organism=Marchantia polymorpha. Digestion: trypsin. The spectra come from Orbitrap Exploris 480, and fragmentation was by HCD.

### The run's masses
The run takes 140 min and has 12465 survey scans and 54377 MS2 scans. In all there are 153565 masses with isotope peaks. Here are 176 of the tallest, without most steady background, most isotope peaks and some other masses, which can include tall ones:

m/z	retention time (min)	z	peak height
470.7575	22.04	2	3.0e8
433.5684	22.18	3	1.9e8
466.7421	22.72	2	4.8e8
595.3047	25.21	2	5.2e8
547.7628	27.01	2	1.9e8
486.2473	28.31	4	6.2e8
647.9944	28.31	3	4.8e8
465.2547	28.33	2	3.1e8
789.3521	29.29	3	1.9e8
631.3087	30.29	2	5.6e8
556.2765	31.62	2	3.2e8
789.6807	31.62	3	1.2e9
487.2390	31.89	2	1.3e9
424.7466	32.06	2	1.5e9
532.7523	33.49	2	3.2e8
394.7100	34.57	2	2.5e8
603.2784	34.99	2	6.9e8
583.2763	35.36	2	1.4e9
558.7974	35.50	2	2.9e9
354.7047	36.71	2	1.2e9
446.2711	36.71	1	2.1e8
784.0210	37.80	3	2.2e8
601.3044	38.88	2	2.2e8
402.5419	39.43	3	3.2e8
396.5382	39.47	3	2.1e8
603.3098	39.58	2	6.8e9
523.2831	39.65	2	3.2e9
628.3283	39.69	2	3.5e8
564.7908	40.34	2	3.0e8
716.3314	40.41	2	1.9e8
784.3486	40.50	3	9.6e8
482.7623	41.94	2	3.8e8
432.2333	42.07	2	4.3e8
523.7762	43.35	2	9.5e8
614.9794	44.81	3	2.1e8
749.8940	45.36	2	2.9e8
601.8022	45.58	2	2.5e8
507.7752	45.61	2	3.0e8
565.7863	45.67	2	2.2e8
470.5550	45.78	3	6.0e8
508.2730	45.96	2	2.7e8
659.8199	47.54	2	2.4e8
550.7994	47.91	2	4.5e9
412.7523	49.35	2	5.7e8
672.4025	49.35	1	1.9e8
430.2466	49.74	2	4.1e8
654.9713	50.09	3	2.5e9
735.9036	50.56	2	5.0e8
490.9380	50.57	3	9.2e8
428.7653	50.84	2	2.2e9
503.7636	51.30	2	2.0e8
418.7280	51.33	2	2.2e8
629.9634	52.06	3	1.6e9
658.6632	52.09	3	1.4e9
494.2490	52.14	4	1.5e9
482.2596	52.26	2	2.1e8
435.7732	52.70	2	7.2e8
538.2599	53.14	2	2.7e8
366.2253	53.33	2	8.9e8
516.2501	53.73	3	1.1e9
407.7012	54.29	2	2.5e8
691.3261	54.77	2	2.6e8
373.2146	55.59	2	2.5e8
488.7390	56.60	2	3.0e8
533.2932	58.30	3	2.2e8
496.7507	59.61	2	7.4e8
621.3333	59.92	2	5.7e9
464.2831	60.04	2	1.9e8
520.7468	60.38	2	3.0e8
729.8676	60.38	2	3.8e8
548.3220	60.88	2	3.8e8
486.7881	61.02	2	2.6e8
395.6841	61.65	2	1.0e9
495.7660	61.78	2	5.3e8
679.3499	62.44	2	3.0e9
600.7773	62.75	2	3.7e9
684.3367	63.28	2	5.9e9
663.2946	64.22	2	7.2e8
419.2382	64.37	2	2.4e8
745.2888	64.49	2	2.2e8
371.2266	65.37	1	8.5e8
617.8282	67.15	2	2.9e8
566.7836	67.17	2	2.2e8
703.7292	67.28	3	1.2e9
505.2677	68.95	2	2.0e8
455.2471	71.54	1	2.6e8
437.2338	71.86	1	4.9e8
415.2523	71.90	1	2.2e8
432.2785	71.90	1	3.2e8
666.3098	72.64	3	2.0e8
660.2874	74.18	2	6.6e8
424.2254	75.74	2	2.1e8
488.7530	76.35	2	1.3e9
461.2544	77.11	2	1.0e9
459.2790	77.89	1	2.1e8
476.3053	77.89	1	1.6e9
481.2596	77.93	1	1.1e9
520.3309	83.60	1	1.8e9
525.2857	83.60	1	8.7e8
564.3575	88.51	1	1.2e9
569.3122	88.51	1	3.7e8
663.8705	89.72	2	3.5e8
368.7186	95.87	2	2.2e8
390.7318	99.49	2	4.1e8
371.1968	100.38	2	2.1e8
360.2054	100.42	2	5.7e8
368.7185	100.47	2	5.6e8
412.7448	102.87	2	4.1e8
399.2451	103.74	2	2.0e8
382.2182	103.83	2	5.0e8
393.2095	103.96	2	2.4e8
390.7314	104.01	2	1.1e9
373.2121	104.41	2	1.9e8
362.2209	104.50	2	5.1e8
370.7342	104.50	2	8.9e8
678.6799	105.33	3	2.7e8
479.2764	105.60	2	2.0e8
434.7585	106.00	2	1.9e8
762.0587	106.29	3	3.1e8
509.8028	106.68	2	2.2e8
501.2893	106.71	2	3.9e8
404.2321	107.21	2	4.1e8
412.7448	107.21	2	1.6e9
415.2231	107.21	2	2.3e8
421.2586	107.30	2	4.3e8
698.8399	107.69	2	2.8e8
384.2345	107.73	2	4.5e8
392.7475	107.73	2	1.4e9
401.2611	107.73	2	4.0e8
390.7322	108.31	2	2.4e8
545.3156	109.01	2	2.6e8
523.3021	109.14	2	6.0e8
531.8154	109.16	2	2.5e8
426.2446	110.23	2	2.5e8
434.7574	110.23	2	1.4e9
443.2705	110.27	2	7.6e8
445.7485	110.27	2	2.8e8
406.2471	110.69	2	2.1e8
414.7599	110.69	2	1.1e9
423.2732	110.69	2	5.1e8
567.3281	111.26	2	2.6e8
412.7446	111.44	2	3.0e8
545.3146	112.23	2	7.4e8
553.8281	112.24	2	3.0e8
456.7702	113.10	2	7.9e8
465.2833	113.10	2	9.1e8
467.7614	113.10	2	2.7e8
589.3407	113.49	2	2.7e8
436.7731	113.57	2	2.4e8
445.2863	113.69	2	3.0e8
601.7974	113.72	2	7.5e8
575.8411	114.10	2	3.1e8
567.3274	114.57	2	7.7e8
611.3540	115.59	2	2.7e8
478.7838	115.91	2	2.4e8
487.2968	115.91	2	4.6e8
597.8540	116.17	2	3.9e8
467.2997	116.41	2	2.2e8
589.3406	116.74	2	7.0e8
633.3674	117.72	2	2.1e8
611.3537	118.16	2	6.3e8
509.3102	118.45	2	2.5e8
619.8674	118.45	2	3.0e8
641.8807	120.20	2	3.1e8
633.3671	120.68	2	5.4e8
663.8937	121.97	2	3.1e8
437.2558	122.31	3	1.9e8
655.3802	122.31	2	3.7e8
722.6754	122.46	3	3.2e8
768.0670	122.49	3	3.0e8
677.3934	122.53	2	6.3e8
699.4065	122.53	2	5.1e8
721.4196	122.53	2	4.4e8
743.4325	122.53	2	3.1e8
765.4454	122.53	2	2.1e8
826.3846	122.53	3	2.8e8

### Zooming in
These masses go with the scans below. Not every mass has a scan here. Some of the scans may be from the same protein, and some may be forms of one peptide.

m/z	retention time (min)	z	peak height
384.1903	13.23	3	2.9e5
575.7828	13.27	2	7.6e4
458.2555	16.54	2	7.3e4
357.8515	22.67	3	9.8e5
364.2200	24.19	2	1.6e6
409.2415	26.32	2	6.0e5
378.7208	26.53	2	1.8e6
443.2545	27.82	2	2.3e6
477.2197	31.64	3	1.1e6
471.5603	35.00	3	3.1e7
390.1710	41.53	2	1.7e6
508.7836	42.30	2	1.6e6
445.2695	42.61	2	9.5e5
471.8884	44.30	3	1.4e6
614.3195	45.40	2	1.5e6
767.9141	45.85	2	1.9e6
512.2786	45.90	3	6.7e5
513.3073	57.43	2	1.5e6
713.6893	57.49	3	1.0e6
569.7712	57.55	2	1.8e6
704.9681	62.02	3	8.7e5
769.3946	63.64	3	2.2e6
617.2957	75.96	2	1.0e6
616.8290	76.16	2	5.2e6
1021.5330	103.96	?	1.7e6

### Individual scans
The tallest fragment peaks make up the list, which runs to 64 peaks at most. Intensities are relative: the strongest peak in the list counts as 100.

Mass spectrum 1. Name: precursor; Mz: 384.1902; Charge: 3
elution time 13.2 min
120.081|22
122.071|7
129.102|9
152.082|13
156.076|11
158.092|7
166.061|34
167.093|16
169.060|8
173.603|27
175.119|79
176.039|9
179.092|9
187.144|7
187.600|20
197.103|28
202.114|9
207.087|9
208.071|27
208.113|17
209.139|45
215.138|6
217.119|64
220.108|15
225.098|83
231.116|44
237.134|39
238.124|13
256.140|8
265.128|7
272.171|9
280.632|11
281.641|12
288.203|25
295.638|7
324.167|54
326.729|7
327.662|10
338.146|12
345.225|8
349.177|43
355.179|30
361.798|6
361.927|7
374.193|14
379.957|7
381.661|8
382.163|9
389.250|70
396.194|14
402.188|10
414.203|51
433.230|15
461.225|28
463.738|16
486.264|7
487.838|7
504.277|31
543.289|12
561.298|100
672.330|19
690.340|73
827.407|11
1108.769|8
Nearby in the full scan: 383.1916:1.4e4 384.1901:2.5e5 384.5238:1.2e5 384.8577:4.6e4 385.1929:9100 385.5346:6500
Annotation: y1 +R = 175.119, y2 +I = 288.203, y3 +T = 389.250, y4 +D = 504.277, y5 +G = 561.298, y6 +E = 690.340, y7 +H = 827.407, y7^2 = 414.203, y8^2 +V = 463.738, y9^3 +H = 355.179, b2 +SH = 225.098, b3 +V = 324.167, b4 +H = 461.225, b4^2 = 231.116, b5^2 +E = 295.638, b7^2 +GD = 381.661, y1-17 = 158.092, y4-18 = 486.264, y5-18 = 543.289, y6-18 = 672.330, b2-18 = 207.087, a2 = 197.103, a4 = 433.230, internal TI-28 = 187.144, internal HV-28 = 209.139, internal TI = 215.138, internal HV = 237.134, internal HVH = 374.193
Shortlist:
#1 SHVHEGDTIR (0.99)
Source protein: Low-temperature-induced 65 kDa protein (AXG93_1921s1000, A0A176WLX3)

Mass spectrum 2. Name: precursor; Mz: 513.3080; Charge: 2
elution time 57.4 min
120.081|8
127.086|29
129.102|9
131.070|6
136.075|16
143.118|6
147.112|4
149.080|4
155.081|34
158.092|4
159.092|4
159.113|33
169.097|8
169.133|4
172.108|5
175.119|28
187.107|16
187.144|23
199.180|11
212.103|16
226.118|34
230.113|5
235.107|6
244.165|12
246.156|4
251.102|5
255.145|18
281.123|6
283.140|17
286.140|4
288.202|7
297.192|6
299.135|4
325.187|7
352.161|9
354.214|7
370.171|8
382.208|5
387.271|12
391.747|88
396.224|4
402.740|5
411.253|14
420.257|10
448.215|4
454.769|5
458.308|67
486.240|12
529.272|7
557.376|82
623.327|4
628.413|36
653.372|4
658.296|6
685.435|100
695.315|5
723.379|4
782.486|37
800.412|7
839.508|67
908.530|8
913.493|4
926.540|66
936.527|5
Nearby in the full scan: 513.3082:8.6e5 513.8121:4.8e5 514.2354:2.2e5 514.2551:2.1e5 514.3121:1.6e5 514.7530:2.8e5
Annotation: y1 +R = 175.119, y2 +L = 288.202, y3 +V = 387.271, y4 +A = 458.308, y5 +V = 557.376, y6 +A = 628.413, y7 +G = 685.435, y8 +P = 782.486, y8^2 = 391.747, y9 +G = 839.508, y9^2 = 420.257, y10 +S = 926.540, b2 +VS = 187.107, y1-17 = 158.092, y10-18 = 908.530, y10-18^2 = 454.769, b2-18 = 169.097, b3-18 = 226.118, a2 = 159.113, internal GP-28 = 127.086, internal GP = 155.081, internal GPG = 212.103, internal GPGA = 283.140, internal SGPG = 299.135, internal PGAV = 325.187, internal PGAVA = 396.224
Shortlist:
#1 VSGPGAVAVLR (0.99)
Source protein: Uncharacterized protein (MARPO_0069s0050, A0A2R6WPD7)

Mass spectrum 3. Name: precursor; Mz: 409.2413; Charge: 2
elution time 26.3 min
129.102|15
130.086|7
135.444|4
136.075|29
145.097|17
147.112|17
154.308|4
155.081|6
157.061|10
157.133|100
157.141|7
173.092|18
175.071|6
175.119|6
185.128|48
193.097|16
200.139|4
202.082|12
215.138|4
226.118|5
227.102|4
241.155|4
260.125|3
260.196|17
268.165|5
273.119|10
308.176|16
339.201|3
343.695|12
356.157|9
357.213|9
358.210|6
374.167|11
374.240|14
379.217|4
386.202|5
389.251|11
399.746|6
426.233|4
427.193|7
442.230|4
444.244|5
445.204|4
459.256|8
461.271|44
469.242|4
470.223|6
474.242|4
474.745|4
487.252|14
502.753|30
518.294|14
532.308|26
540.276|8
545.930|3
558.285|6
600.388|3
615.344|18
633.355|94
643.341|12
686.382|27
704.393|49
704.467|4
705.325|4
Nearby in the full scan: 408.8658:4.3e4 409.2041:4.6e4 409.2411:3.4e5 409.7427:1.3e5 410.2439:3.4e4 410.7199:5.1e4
Annotation: y1 +K = 147.112, y2 +L = 260.196, y3 +N = 374.240, y4 +S = 461.271, y5 +A = 532.308, y6 +T = 633.355, y7 +A = 704.393, b2 +LA = 185.128, b4 +TA = 357.213, b5 +S = 444.244, b6 +N = 558.285, y1-18 = 129.102, y1-17 = 130.086, y6-18 = 615.344, y6-18^2 = 308.176, y7-18 = 686.382, y7-18^2 = 343.695, b3-18 = 268.165, b4-18 = 339.201, b5-18 = 426.233, b6-18 = 540.276, a2 = 157.133, internal AT-28 = 145.097, internal AT-18 = 155.081, internal AT = 173.092, internal SN = 202.082, internal TAS = 260.125, internal ASN = 273.119, internal TASN = 374.167, internal ASNL = 386.202
Shortlist:
#1 LATASNLK (0.99)
Source protein: Zinc finger CCCH domain-containing protein 19 (Mp_4g08690, A0AAF6B7U4)

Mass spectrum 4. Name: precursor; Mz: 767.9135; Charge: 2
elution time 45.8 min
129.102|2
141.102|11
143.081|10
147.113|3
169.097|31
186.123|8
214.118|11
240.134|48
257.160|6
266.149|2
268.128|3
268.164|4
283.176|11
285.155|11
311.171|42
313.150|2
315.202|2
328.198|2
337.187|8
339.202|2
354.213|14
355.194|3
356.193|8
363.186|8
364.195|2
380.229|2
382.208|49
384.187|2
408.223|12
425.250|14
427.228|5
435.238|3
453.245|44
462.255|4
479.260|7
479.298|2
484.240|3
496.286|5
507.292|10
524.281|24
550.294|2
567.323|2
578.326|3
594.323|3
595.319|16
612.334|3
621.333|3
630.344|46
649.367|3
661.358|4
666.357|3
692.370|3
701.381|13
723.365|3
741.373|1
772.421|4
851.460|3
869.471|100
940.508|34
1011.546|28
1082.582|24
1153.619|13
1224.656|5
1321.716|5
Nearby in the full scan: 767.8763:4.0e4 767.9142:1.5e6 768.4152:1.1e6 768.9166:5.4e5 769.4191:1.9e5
Annotation: y1 +K = 147.113, y3 +SE = 363.186, y4 +V = 462.255, y6 +PA = 630.344, y7 +A = 701.381, y8 +A = 772.421, y9 +P = 869.471, y9^2 = 435.238, y10 +A = 940.508, y11 +A = 1011.546, y12 +A = 1082.582, y13 +A = 1153.619, y14 +A = 1224.656, y15 +P = 1321.716, y15^2 = 661.358, b2 +AA = 143.081, b3 +A = 214.118, b4 +P = 311.171, b5 +A = 382.208, b6 +A = 453.245, b7 +A = 524.281, b8 +A = 595.319, b9 +A = 666.357, y1-18 = 129.102, y6-18 = 612.334, y9-18 = 851.460, b5-18 = 364.195, a3 = 186.123, a4 = 283.176, a5 = 354.213, a6 = 425.250, a7 = 496.286, a8 = 567.323, internal AP-28 = 141.102, internal AP = 169.097, internal AAP = 240.134, internal PAV = 268.164, internal AAAA = 285.155, internal PAAP = 337.187, internal APAV = 339.202, internal PAVS = 355.194, internal PAAPA = 408.223, internal PAVSE = 484.240, internal PAAPAV = 507.292
Shortlist:
#1 AAAPAAAAAPAAPAVSEK (0.99)
Source protein: CRAL-TRIO domain-containing protein (AXG93_725s1210, A0A176WGG7)

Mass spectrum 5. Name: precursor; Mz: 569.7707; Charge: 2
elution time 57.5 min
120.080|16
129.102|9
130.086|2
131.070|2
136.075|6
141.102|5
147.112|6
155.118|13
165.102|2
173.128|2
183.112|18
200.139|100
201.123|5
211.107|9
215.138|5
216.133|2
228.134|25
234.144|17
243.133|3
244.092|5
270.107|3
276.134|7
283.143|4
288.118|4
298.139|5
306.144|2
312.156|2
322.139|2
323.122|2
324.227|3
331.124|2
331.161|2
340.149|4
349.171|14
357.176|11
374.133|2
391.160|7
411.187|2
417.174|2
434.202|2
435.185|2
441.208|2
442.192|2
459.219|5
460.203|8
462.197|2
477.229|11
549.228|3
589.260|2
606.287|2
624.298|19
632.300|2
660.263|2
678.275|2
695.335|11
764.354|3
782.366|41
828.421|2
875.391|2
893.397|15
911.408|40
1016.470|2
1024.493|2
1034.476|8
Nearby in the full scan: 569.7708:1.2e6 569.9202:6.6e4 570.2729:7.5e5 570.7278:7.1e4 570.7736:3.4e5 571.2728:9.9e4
Annotation: y1 +K = 147.112, y2 +S = 234.144, y3 +D = 349.171, y4 +Q = 477.229, y5 +F = 624.298, y6 +A = 695.335, y7 +S = 782.366, y8 +E = 911.408, y9 +L = 1024.493, b2 +NL = 228.134, b3 +E = 357.176, y1-18 = 129.102, y1-17 = 130.086, y2-18 = 216.133, y3-18 = 331.161, y4-18 = 459.219, y4-17 = 460.203, y5-18 = 606.287, y7-18 = 764.354, y8-18 = 893.397, b2-17 = 211.107, b3-17 = 340.149, a2 = 200.139, internal LE-28 = 215.138, internal LE = 243.133, internal QD = 244.092, internal ESA-18 = 270.107, internal FQ = 276.134, internal ESA = 288.118, internal SAF = 306.144, internal QDS = 331.124, internal FQD = 391.160, internal SAFQ = 434.202, internal ESAF = 435.185, internal AFQD = 462.197, imm(F) = 120.080
Shortlist:
#1 NLESAFQDSK (0.99)
Source protein: Uncharacterized protein (MARPO_0069s0050, A0A2R6WPD7)

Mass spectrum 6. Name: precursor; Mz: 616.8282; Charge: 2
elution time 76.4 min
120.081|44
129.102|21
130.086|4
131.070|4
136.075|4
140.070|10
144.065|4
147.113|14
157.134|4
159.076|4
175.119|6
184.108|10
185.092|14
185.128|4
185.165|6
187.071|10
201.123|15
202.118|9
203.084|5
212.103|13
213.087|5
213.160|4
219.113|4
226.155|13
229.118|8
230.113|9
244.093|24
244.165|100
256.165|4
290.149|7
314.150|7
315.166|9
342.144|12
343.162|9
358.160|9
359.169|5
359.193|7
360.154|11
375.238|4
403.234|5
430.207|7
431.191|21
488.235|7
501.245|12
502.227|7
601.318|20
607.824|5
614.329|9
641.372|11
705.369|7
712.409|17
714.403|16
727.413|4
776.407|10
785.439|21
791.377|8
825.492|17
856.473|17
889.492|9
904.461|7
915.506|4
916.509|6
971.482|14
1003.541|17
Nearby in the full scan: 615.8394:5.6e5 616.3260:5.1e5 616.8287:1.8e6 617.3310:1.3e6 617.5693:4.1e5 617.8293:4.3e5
Annotation: y1 +K = 147.113, y2 +P = 244.165, y3 +D = 359.193, y4 +E = 488.235, y5 +I = 601.318, y6 +I = 714.403, y7 +A = 785.439, y8 +A = 856.473, y9 +F = 1003.541, b2 +QT = 230.113, y1-18 = 129.102, y1-17 = 130.086, y2-18 = 226.155, b2-18 = 212.103, b2-17 = 213.087, b3-18 = 359.169, b3-17 = 360.154, b4-18 = 430.207, b4-17 = 431.191, b5-18 = 501.245, b5-17 = 502.227, b6-18 = 614.329, b7-18 = 727.413, b9-18 = 971.482, a2 = 202.118, p-18^2 = 607.824, internal AI-28 = 157.134, internal AI = 185.128, internal FA = 219.113, internal AAI = 256.165, internal FAA = 290.149, internal IED = 358.160, internal FAAI = 403.234, imm(F) = 120.081
Shortlist:
#1 QTFAAIIEDPK (0.99)
Source protein: Dihydrolipoamide acetyltransferase component of pyruvate dehydrogenase complex (AXG93_2190s1000, A0A176WGC8)

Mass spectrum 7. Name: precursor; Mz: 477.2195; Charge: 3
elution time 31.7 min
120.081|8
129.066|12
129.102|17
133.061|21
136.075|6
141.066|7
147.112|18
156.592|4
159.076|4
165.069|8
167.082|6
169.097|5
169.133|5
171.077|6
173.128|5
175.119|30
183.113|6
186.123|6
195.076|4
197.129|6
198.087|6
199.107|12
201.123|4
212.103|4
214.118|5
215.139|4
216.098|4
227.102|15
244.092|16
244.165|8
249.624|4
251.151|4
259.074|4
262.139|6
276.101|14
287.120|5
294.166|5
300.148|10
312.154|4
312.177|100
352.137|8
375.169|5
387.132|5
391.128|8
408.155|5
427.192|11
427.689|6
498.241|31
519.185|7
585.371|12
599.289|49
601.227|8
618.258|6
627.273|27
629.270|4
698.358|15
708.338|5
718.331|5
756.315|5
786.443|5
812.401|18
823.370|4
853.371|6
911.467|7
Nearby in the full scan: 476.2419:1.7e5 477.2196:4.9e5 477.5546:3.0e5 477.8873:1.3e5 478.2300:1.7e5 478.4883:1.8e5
Annotation: y1 +R = 175.119, y2 +H = 312.177, y2^2 = 156.592, y4 +AD = 498.241, y4^2 = 249.624, y5 +T = 599.289, y5^2 = 300.148, y6 +V = 698.358, y7 +N = 812.401, y8 +V = 911.467, b2 +N[Deamidated]Q = 244.092, b3 +M[Oxidation] = 391.128, b4 +Q = 519.185, b5 +V = 618.258, y2-18 = 294.166, b5-17 = 601.227, a2 = 216.098, internal VT-28 = 173.128, internal VT-18 = 183.113, internal VN-28 = 186.123, internal VT = 201.123, internal VN = 214.118, internal QM[Oxidation] = 276.101, internal M[Oxidation]QV = 375.169
Shortlist:
#1 N[Deamidated]QM[Oxidation]QVNVTADHR (0.80)
#2 NQ[Deamidated]M[Oxidation]QVNVTADHR (0.20)
Source protein: Dihydrolipoamide acetyltransferase component of pyruvate dehydrogenase complex (AXG93_2190s1000, A0A176WGC8)

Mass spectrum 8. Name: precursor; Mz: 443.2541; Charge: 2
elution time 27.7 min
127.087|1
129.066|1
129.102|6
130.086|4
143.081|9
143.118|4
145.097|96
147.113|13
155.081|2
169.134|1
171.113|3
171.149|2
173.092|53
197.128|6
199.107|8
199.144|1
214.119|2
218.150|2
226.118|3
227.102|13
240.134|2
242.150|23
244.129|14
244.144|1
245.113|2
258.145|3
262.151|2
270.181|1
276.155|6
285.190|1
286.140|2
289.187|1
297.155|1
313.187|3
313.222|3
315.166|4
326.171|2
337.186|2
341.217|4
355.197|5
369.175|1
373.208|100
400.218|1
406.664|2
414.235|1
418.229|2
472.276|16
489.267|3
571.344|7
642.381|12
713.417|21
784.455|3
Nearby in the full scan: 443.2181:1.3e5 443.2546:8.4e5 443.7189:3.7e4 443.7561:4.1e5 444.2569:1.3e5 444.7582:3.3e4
Annotation: y1 +K = 147.113, y2 +E = 276.155, y3 +P = 373.208, y4 +V = 472.276, y5 +V = 571.344, y6 +A = 642.381, y7 +A = 713.417, y8 +A = 784.455, b2 +TA = 173.092, b3 +A = 244.129, b4 +A = 315.166, b5 +V = 414.235, y1-18 = 129.102, y1-17 = 130.086, y2-18 = 258.145, y3-18 = 355.197, b2-18 = 155.081, b3-18 = 226.118, b4-18 = 297.155, a2 = 145.097, internal AA = 143.081, internal AV-28 = 143.118, internal VP-28 = 169.134, internal AV = 171.113, internal VV-28 = 171.149, internal VP = 197.128, internal PE-28 = 199.107, internal VV = 199.144, internal AAA = 214.119, internal PE = 227.102, internal AAV = 242.150, internal AVV = 270.181, internal AAAV = 313.187, internal VPE = 326.171, internal AAVV = 341.217
Shortlist:
#1 TAAAVVPEK (0.99)
Source protein: CRAL-TRIO domain-containing protein (AXG93_725s1210, A0A176WGG7)

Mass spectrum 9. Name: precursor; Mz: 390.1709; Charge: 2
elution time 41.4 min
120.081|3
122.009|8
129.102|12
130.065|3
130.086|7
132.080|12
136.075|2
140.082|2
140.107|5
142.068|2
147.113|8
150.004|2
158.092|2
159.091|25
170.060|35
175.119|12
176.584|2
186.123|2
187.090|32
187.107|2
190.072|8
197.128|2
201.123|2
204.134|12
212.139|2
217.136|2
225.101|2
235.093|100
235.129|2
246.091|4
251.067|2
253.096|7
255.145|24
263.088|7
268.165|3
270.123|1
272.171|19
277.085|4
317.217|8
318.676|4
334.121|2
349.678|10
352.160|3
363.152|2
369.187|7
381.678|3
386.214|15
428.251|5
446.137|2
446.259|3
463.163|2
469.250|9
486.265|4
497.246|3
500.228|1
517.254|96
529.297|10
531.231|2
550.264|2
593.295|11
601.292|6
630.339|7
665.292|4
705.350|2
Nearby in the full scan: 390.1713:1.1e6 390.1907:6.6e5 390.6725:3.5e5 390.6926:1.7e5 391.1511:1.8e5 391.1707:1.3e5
Annotation: no ion series assigned
Shortlist: unidentified

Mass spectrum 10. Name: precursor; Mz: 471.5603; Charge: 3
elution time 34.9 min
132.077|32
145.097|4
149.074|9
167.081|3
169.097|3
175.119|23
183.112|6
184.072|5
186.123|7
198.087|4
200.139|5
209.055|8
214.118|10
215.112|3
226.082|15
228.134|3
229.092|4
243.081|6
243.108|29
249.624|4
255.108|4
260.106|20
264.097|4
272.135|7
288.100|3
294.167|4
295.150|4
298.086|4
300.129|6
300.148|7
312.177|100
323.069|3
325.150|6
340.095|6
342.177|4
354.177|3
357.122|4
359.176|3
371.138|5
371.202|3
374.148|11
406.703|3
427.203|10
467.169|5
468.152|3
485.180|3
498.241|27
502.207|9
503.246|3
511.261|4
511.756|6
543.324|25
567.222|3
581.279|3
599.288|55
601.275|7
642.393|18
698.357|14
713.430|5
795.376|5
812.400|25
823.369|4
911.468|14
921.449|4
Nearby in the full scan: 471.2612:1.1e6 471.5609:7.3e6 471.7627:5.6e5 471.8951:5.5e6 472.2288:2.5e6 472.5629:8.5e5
Annotation: y1 +R = 175.119, y2 +H = 312.177, y3 +D = 427.203, y4 +A = 498.241, y4^2 = 249.624, y5 +T = 599.288, y5^2 = 300.148, y6 +V = 698.357, y7 +N = 812.400, y7^2 = 406.703, y8 +V = 911.468, b2 +NQ = 243.108, b3 +M = 374.148, b4 +Q = 502.207, b5 +V = 601.275, y2-18 = 294.167, y2-17 = 295.150, y5-18 = 581.279, y7-17 = 795.376, y9-18^2 = 511.261, y9-17^2 = 511.756, b2-17 = 226.082, b3-17 = 357.122, b4-17 = 485.180, a2 = 215.112, internal VN-28 = 186.123, internal QV-28 = 200.139, internal VN = 214.118, internal QV = 228.134, internal QM = 260.106, internal QVN = 342.177, internal MQV = 359.176
Shortlist:
#1 NQMQVNVTADHR (0.99)
Source protein: Dihydrolipoamide acetyltransferase component of pyruvate dehydrogenase complex (AXG93_2190s1000, A0A176WGC8)

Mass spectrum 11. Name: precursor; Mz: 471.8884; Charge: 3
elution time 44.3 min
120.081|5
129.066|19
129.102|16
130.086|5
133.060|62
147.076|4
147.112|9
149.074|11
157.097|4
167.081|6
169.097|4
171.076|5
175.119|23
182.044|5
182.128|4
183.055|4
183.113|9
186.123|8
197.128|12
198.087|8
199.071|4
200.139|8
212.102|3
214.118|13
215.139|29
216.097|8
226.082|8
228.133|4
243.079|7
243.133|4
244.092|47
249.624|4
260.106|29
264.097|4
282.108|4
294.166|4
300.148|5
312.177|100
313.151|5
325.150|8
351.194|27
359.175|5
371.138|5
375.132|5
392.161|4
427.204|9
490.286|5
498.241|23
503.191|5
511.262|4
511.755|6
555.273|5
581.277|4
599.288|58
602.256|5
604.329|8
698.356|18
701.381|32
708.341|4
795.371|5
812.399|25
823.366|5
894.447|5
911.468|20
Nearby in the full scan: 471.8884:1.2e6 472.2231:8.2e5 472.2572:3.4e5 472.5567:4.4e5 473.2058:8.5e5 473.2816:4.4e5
Against scan 10, this peptide measures about 0.98 Da heavier. Shared peaks include scan 10's y3, y4, y4^2, y5, y5^2, y6, y7 and y8. Shifted by that mass: scan 10's b2 to 244.092, b3 to 375.132, b4 to 503.191, b5 to 602.256.
Annotation: y1 +R = 175.119, y2 +H = 312.177, y3 +D = 427.204, y4 +A = 498.241, y4^2 = 249.624, y5 +T = 599.288, y5^2 = 300.148, y6 +V = 698.356, y7 +N = 812.399, y8 +V = 911.468, b2 +N[Deamidated]Q = 244.092, b3 +M = 375.132, b4 +Q = 503.191, b5 +V = 602.256, y2-18 = 294.166, y5-18 = 581.277, y7-17 = 795.371, y8-17 = 894.447, y9-18^2 = 511.262, y9-17^2 = 511.755, b2-18 = 226.082, a2 = 216.097, internal VN-28 = 186.123, internal QV-28 = 200.139, internal VN = 214.118, internal QV = 228.133, internal QM = 260.106, internal MQV = 359.175
Shortlist:
#1 N[Deamidated]QMQVNVTADHR (0.90)
#2 NQ[Deamidated]MQVNVTADHR (0.10)
Source protein: Dihydrolipoamide acetyltransferase component of pyruvate dehydrogenase complex (AXG93_2190s1000, A0A176WGC8)

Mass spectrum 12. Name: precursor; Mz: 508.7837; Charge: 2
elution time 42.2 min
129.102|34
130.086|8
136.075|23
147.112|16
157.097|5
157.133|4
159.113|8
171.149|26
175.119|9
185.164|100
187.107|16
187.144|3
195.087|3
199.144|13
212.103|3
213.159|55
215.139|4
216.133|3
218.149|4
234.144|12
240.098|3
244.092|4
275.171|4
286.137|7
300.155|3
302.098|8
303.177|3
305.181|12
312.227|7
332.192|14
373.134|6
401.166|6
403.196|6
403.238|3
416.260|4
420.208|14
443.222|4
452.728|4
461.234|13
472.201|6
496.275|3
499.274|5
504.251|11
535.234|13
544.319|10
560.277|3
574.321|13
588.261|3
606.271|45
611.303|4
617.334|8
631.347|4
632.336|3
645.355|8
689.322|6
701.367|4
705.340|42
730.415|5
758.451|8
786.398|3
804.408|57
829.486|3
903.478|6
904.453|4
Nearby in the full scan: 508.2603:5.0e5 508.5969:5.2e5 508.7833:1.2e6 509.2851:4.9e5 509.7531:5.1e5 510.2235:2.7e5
Annotation: y1 +K = 147.112, y2 +S = 234.144, y3 +A = 305.181, y4 +D = 420.208, y5 +D = 535.234, y6 +A = 606.271, y7 +V = 705.340, y8 +V = 804.408, y9 +V = 903.478, b2 +LV = 213.159, b3 +V = 312.227, y1-18 = 129.102, y1-17 = 130.086, y2-18 = 216.133, y6-18 = 588.261, y8-18 = 786.398, a2 = 185.164, internal VV-28 = 171.149, internal VV = 199.144, internal VAD = 286.137, internal ADD = 302.098, internal ADDA = 373.134, internal VADD = 401.166
Shortlist:
#1 LVVVADDASK (0.99)
Source protein: CRAL-TRIO domain-containing protein (AXG93_725s1210, A0A176WGG7)
Probable co-eluting peptide: LKETYNEALEGGAK (3+), giving y2 = 218.149, y3 = 275.171, y4 = 332.192, y5 = 461.234, y6 = 574.321, y7 = 645.355

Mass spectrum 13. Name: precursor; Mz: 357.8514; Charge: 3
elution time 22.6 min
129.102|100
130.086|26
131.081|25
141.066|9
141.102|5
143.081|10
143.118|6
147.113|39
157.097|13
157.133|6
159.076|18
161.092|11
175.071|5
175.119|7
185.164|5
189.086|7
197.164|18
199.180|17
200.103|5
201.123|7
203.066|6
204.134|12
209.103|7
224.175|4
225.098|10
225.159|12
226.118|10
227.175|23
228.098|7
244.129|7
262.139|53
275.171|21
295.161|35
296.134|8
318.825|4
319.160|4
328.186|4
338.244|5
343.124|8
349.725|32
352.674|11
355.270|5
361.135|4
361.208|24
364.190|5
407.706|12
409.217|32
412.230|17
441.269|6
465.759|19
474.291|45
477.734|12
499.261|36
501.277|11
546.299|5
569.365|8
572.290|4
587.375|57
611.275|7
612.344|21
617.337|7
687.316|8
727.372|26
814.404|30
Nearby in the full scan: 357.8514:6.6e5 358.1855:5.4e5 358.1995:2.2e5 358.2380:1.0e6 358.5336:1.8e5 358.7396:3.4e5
Annotation: y1 +K = 147.113, y2 +G = 204.134, y3 +A = 275.171, y4 +H = 412.230, y5 +S = 499.261, y6 +I = 612.344, y7 +D = 727.372, y7^2 = 364.190, y8 +S = 814.404, y8^2 = 407.706, b2 +VG = 157.097, y1-17 = 130.086, y10-18^2 = 477.734, a2 = 129.102, internal SHA = 296.134, internal GTSD = 361.135, internal ISHA = 409.217
Shortlist:
#1 VGTSDISHAGK (0.99)
Source protein: Low-temperature-induced 65 kDa protein (AXG93_1921s1000, A0A176WLX3)

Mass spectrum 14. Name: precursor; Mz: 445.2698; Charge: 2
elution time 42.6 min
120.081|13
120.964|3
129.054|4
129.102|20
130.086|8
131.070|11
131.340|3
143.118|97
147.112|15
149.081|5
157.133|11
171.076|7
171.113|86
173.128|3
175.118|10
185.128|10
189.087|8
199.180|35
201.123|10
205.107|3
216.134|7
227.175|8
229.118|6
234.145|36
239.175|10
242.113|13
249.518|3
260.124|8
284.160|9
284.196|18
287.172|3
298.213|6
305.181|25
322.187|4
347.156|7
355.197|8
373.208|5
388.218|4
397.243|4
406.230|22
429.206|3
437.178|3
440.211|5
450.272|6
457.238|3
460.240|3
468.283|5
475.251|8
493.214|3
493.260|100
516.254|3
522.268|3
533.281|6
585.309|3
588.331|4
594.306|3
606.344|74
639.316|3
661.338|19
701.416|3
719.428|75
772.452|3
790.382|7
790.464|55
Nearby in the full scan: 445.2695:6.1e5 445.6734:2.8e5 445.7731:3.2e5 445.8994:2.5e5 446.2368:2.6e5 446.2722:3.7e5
Annotation: y1 +K = 147.112, y2 +S = 234.145, y3 +A = 305.181, y4 +T = 406.230, y5 +S = 493.260, y6 +I = 606.344, y7 +L = 719.428, y8 +A = 790.464, b2 +VA = 171.113, b3 +L = 284.196, y1-18 = 129.102, y1-17 = 130.086, y2-18 = 216.134, y3-18 = 287.172, y4-18 = 388.218, y5-18 = 475.251, y6-18 = 588.331, y7-18 = 701.416, y8-18 = 772.452, a2 = 143.118, internal AL-28 = 157.133, internal ST-18 = 171.076, internal IS-28 = 173.128, internal AL = 185.128, internal ST = 189.087, internal LI-28 = 199.180, internal IS = 201.123, internal LI = 227.175, internal STA-18 = 242.113, internal STA = 260.124, internal ALI = 298.213, internal STAS = 347.156, internal ISTA = 373.208
Shortlist:
#1 VALISTASK (0.99)
Source protein: Uncharacterized protein (MARPO_0069s0050, A0A2R6WPD7)

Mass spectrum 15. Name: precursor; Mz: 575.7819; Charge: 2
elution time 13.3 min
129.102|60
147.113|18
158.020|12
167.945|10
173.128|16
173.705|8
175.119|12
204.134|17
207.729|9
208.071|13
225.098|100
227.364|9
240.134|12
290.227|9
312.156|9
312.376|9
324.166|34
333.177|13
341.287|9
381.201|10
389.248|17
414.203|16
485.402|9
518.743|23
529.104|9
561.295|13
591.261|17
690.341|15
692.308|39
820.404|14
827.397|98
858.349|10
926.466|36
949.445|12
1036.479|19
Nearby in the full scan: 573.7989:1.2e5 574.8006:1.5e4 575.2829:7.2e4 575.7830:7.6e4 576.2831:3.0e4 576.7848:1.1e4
Same neutral mass as scan 1, at another charge and at about the same time. Shared peaks include scan 1's b2, b3, y1, y3, y5, y6, y7 and y7^2.
Annotation: y1 +R = 175.119, y3 +TI = 389.248, y5 +GD = 561.295, y6 +E = 690.341, y7 +H = 827.397, y7^2 = 414.203, y8 +V = 926.466, b2 +SH = 225.098, b3 +V = 324.166
Shortlist:
#1 SHVHEGDTIR (0.99)
Source protein: Low-temperature-induced 65 kDa protein (AXG93_1921s1000, A0A176WLX3)

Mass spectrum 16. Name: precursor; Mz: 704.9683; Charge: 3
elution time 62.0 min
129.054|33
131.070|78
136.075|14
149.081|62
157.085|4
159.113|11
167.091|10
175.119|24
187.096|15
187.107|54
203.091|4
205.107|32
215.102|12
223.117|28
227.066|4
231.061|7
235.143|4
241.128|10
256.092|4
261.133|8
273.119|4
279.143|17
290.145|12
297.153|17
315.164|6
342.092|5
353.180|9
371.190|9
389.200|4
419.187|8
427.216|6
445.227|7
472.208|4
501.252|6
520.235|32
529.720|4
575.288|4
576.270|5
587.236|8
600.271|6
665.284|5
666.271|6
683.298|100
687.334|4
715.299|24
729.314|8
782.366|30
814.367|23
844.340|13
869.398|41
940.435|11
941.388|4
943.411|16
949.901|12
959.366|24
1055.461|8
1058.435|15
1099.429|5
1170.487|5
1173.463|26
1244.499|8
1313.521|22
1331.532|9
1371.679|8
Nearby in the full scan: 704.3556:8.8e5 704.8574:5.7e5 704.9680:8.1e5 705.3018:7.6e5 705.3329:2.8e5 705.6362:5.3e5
Annotation: y1 +R = 175.119, y2 +D = 290.145, y3 +E = 419.187, y4 +T = 520.235, y5 +Y = 683.298, y6 +V = 782.366, y7 +S = 869.398, y8 +A = 940.435, y9 +D = 1055.461, y10 +D = 1170.487, y17^2 = 949.901, b2 +DV = 215.102, b6 = 600.271, b7 +D = 715.299, b8 +V = 814.367, b9 +E = 943.411, b9^2 = 472.208, b10 +D = 1058.435, b10^2 = 529.720, b11 +D = 1173.463, b11^2 = 587.236, b12 +A = 1244.499, b13 +S = 1331.532, b13^2 = 666.271, y2-17 = 273.119, y5-18 = 665.284, y17-17^2 = 941.388, b13-18 = 1313.521, a2 = 187.107, internal DD = 231.061, imm(Y) = 136.075
Shortlist:
#1 DVGDRGDVEDDASVYTEDR (0.99)
Source protein: Uncharacterized protein (MARPO_0069s0050, A0A2R6WPD7)

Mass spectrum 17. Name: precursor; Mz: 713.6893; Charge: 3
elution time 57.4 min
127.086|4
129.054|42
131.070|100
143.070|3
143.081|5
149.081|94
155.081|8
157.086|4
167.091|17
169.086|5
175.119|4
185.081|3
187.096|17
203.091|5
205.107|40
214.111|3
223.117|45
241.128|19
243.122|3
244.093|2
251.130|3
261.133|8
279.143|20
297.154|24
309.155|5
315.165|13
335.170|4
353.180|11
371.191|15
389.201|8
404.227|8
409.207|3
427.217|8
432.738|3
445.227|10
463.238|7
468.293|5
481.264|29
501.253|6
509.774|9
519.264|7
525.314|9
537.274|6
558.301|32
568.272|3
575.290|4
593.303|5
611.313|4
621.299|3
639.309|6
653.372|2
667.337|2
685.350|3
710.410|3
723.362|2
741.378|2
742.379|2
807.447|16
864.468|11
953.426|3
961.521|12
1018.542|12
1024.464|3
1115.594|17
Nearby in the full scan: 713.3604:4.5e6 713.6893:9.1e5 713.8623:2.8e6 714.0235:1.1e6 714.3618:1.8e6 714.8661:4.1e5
Annotation: y1 +R = 175.119, y4 +PPV = 468.293, y5 +G = 525.314, y6 +Q = 653.372, y8 +PG = 807.447, y8^2 = 404.227, y9 +G = 864.468, y9^2 = 432.738, y10 +P = 961.521, y10^2 = 481.264, y11 +G = 1018.542, y11^2 = 509.774, y12 +P = 1115.594, y12^2 = 558.301, b2 +AA = 143.081, b8 = 639.309, b12 = 953.426, b13 +A = 1024.464, b8-18 = 621.299, a8 = 611.313, internal ADG = 244.093, internal PGPG = 309.155
Shortlist:
#1 AAADGPGVAADGAPGPGPGQGPPVR (0.99)
Source protein: Uncharacterized protein (MARPO_0069s0050, A0A2R6WPD7)

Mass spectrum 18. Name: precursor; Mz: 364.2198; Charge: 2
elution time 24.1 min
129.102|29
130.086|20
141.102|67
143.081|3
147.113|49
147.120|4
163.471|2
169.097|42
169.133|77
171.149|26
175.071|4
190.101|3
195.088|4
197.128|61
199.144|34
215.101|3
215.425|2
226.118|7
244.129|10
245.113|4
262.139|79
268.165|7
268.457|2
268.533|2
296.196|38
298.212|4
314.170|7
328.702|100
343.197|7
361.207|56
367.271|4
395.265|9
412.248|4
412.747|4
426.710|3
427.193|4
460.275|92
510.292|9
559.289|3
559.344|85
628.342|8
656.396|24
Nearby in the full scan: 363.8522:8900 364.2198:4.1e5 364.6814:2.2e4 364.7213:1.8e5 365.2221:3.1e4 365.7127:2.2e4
Annotation: y1 +K = 147.113, y2 +D = 262.139, y3 +V = 361.207, y4 +V = 460.275, y5 +V = 559.344, y6 +P = 656.396, y6^2 = 328.702, b2 +AP = 169.097, b3 +V = 268.165, y1-18 = 129.102, y1-17 = 130.086, y2-18 = 244.129, y2-17 = 245.113, y3-18 = 343.197, a2 = 141.102, internal PV-28 = 169.133, internal VV-28 = 171.149, internal PV = 197.128, internal VV = 199.144, internal VD = 215.101, internal PVV = 296.196, internal VVV = 298.212, internal VVD = 314.170, internal PVVV = 395.265, internal PVVVD = 510.292
Shortlist:
#1 APVVVDK (0.99)
Source protein: CRAL-TRIO domain-containing protein (AXG93_725s1210, A0A176WGG7)

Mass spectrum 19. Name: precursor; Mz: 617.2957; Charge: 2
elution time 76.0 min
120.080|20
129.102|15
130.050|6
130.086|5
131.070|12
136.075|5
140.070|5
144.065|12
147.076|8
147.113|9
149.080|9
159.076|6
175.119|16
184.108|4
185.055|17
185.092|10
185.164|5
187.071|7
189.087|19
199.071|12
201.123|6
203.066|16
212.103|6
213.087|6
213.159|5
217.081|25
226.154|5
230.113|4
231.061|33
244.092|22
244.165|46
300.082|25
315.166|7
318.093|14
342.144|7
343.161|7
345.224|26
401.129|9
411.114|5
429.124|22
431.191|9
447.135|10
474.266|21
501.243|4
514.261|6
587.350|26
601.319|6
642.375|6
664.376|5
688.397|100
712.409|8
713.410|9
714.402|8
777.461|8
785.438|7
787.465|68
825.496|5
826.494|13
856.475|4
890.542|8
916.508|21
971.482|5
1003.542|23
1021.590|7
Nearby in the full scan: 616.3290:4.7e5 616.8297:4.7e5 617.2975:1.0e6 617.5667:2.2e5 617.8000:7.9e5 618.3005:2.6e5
Annotation: y1 +R = 175.119, y3 +GL = 345.224, y4 +E = 474.266, y5 +L = 587.350, y6 +T = 688.397, y7 +V = 787.465, y8 +E = 916.508, y9 +S = 1003.542, b2 +DD = 231.061, b3 +S = 318.093, b4 +E = 447.135, b3-18 = 300.082, b4-18 = 429.124, a2 = 203.066, internal EG-28 = 159.076, internal EG = 187.071, internal SE-28 = 189.087, internal SE-18 = 199.071, internal VT = 201.123, internal SE = 217.081
Shortlist:
#1 DDSEVTLEGLR (0.90)
Source protein: Low-temperature-induced 65 kDa protein (AXG93_1921s1000, A0A176WLX3)

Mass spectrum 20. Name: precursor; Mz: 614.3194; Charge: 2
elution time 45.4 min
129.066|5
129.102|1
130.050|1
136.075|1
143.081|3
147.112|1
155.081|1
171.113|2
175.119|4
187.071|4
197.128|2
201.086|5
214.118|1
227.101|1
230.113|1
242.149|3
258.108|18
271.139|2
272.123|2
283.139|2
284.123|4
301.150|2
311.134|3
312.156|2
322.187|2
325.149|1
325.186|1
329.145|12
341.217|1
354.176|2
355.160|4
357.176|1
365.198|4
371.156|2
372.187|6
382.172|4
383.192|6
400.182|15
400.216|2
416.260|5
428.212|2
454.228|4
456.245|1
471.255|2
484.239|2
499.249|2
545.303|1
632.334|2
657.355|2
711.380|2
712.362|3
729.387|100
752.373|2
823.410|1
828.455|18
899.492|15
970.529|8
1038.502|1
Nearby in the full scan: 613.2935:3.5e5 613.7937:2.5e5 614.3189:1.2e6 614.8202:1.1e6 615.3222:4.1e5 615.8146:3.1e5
Annotation: y1 +R = 175.119, y4 +GIA = 416.260, y5 +E = 545.303, y6 +S = 632.334, y7 +P = 729.387, y7^2 = 365.198, y8 +V = 828.455, y9 +A = 899.492, y10 +A = 970.529, b2 +AG = 129.066, b3 +E = 258.108, b4 +A = 329.145, b5 +A = 400.182, b6 +V = 499.249, y7-18 = 711.380, y7-17 = 712.362, b4-18 = 311.134, b5-18 = 382.172, a3 = 230.113, a4 = 301.150, a5 = 372.187, a6 = 471.255, internal AA = 143.081, internal AV = 171.113, internal GE = 187.071, internal VP = 197.128, internal EA = 201.086, internal AAV = 242.149, internal EAA = 272.123, internal PSEG = 371.156, internal PSEGI = 484.239
Shortlist:
#1 AGEAAVPSEGIAR (0.99)
Source protein: Uncharacterized protein (MARPO_0069s0050, A0A2R6WPD7)

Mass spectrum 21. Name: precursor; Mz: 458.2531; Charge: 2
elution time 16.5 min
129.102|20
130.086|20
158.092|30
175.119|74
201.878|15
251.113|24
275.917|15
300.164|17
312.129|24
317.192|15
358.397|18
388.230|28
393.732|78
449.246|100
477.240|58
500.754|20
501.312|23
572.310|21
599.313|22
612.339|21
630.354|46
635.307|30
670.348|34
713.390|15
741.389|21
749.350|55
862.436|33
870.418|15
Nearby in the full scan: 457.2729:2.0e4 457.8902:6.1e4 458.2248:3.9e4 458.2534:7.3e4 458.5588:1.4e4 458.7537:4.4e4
Annotation: y1 +R = 175.119, y3 +AA = 317.192, y4 +A = 388.230, y5 +L = 501.312, y6 +E = 630.354, y7^2 +R = 393.732, b5 = 599.313, b5^2 = 300.164, b6 +A = 670.348, b7 +A = 741.389, y1-17 = 158.092, y6-18 = 612.339, a7 = 713.390, p-18^2 = 449.246
Shortlist:
#1 ERELAAAR (0.98)
Source protein: Uncharacterized protein (MARPO_0069s0050, A0A2R6WPD7)
Probable co-eluting peptide: TPSSHINSASSQR (3+), giving y4 = 477.240, y6 = 635.307, y7 = 749.350, y8 = 862.436

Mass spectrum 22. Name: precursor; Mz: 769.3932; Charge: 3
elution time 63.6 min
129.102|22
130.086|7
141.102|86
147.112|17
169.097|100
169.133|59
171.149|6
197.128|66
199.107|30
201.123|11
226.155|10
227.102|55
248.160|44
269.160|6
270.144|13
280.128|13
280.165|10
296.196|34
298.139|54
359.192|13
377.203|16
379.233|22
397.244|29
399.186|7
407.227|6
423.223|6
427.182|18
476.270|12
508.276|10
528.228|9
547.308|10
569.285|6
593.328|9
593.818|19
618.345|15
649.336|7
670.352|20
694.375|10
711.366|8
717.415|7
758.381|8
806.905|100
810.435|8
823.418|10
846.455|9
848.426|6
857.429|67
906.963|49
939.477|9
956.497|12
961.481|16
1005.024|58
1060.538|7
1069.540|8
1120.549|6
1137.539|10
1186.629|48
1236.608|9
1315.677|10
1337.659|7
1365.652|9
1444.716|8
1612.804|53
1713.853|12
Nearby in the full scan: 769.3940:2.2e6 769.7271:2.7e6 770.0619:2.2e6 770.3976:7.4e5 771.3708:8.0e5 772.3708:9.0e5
Annotation: y1 +K = 147.112, y2 +T = 248.160, y3 +E = 377.203, y4 +V = 476.270, y5 +A = 547.308, y6 +A = 618.345, y7 +V = 717.415, y8 +E = 846.455, y9 +D = 961.481, y11 +PK = 1186.629, y11^2 = 593.818, y12 +E = 1315.677, y13 +E = 1444.716, y14^2 +A = 758.381, y15 +P = 1612.804, y15^2 = 806.905, y16 +T = 1713.853, y16^2 = 857.429, y17^2 +V = 906.963, y18^2 +V = 956.497, y19^2 +P = 1005.024, y19^3 = 670.352, y20^2 +E = 1069.540, b2 +AP = 169.097, b3 +E = 298.139, b6 +PVV = 593.328, b7 +T = 694.375, b11 = 1120.549, y1-18 = 129.102, y1-17 = 130.086, y3-18 = 359.192, y12-18^2 = 649.336, y16-18^2 = 848.426, y20-18^2 = 1060.538, b3-18 = 280.128, a2 = 141.102, a3 = 270.144, internal PV-28 = 169.133, internal PV = 197.128, internal TP = 199.107, internal VT = 201.123, internal PK = 226.155, internal PE = 227.102, internal PVV = 296.196, internal PVVT = 397.244, internal TPAE = 399.186, internal PEPV = 423.223, internal PAEE = 427.182
Shortlist:
#1 APEPVVTPAEEPKDEVAAVETK (0.99)
Source protein: CRAL-TRIO domain-containing protein (AXG93_725s1210, A0A176WGG7)

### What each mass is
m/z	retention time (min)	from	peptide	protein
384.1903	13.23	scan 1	SHVHEGDTIR	Low-temperature-induced 65 kDa protein (A0A176WLX3)
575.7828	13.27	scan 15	SHVHEGDTIR	Low-temperature-induced 65 kDa protein (A0A176WLX3)
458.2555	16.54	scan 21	ERELAAAR	Uncharacterized protein (A0A2R6WPD7)
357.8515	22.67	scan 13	VGTSDISHAGK	Low-temperature-induced 65 kDa protein (A0A176WLX3)
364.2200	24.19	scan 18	APVVVDK	CRAL-TRIO domain-containing protein (A0A176WGG7)
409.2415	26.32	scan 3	LATASNLK	Zinc finger CCCH domain-containing protein 19 (A0AAF6B7U4)
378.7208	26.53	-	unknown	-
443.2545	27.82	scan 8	TAAAVVPEK	CRAL-TRIO domain-containing protein (A0A176WGG7)
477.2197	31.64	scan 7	N[Deamidated]QM[Oxidation]QVNVTADHR (site uncertain)	Dihydrolipoamide acetyltransferase component of pyruvate dehydrogenase complex (A0A176WGC8)
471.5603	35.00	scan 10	NQMQVNVTADHR	Dihydrolipoamide acetyltransferase component of pyruvate dehydrogenase complex (A0A176WGC8)
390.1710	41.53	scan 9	unknown	-
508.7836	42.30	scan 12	LVVVADDASK	CRAL-TRIO domain-containing protein (A0A176WGG7)
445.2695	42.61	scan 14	VALISTASK	Uncharacterized protein (A0A2R6WPD7)
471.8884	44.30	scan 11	N[Deamidated]QMQVNVTADHR (site uncertain)	Dihydrolipoamide acetyltransferase component of pyruvate dehydrogenase complex (A0A176WGC8)
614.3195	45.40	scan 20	AGEAAVPSEGIAR	Uncharacterized protein (A0A2R6WPD7)
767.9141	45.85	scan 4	AAAPAAAAAPAAPAVSEK	CRAL-TRIO domain-containing protein (A0A176WGG7)
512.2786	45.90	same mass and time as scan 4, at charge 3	AAAPAAAAAPAAPAVSEK	CRAL-TRIO domain-containing protein (A0A176WGG7)
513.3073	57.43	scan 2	VSGPGAVAVLR	Uncharacterized protein (A0A2R6WPD7)
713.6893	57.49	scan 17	AAADGPGVAADGAPGPGPGQGPPVR	Uncharacterized protein (A0A2R6WPD7)
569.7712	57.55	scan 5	NLESAFQDSK	Uncharacterized protein (A0A2R6WPD7)
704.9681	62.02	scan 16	DVGDRGDVEDDASVYTEDR	Uncharacterized protein (A0A2R6WPD7)
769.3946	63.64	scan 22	APEPVVTPAEEPKDEVAAVETK	CRAL-TRIO domain-containing protein (A0A176WGG7)
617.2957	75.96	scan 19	DDSEVTLEGLR	Low-temperature-induced 65 kDa protein (A0A176WLX3)
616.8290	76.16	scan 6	QTFAAIIEDPK	Dihydrolipoamide acetyltransferase component of pyruvate dehydrogenase complex (A0A176WGC8)
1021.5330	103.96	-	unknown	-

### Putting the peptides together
- Scans 1, 13, 15 and 19: 3 peptides of Low-temperature-induced 65 kDa protein (AXG93_1921s1000, A0A176WLX3). These scans cover residues 36-46, 55-64 and 234-244 of its 321 residues.
- Scans 2, 5, 14, 16, 17, 20 and 21: 7 peptides of Uncharacterized protein (MARPO_0069s0050, A0A2R6WPD7). These scans cover residues 461-479, 636-643, 649-694, 764-772 and 1221-1233 of its 1453 residues.
- Scans 4, 8, 12, 18 and 22: 5 peptides of CRAL-TRIO domain-containing protein (AXG93_725s1210, A0A176WGG7). These scans cover residues 65-74, 157-178, 238-244, 254-271 and 289-297 of its 742 residues.
- Scans 6, 7, 10 and 11: 2 peptides of Dihydrolipoamide acetyltransferase component of pyruvate dehydrogenase complex (AXG93_2190s1000, A0A176WGC8). These scans cover residues 477-488 and 500-510 of its 514 residues.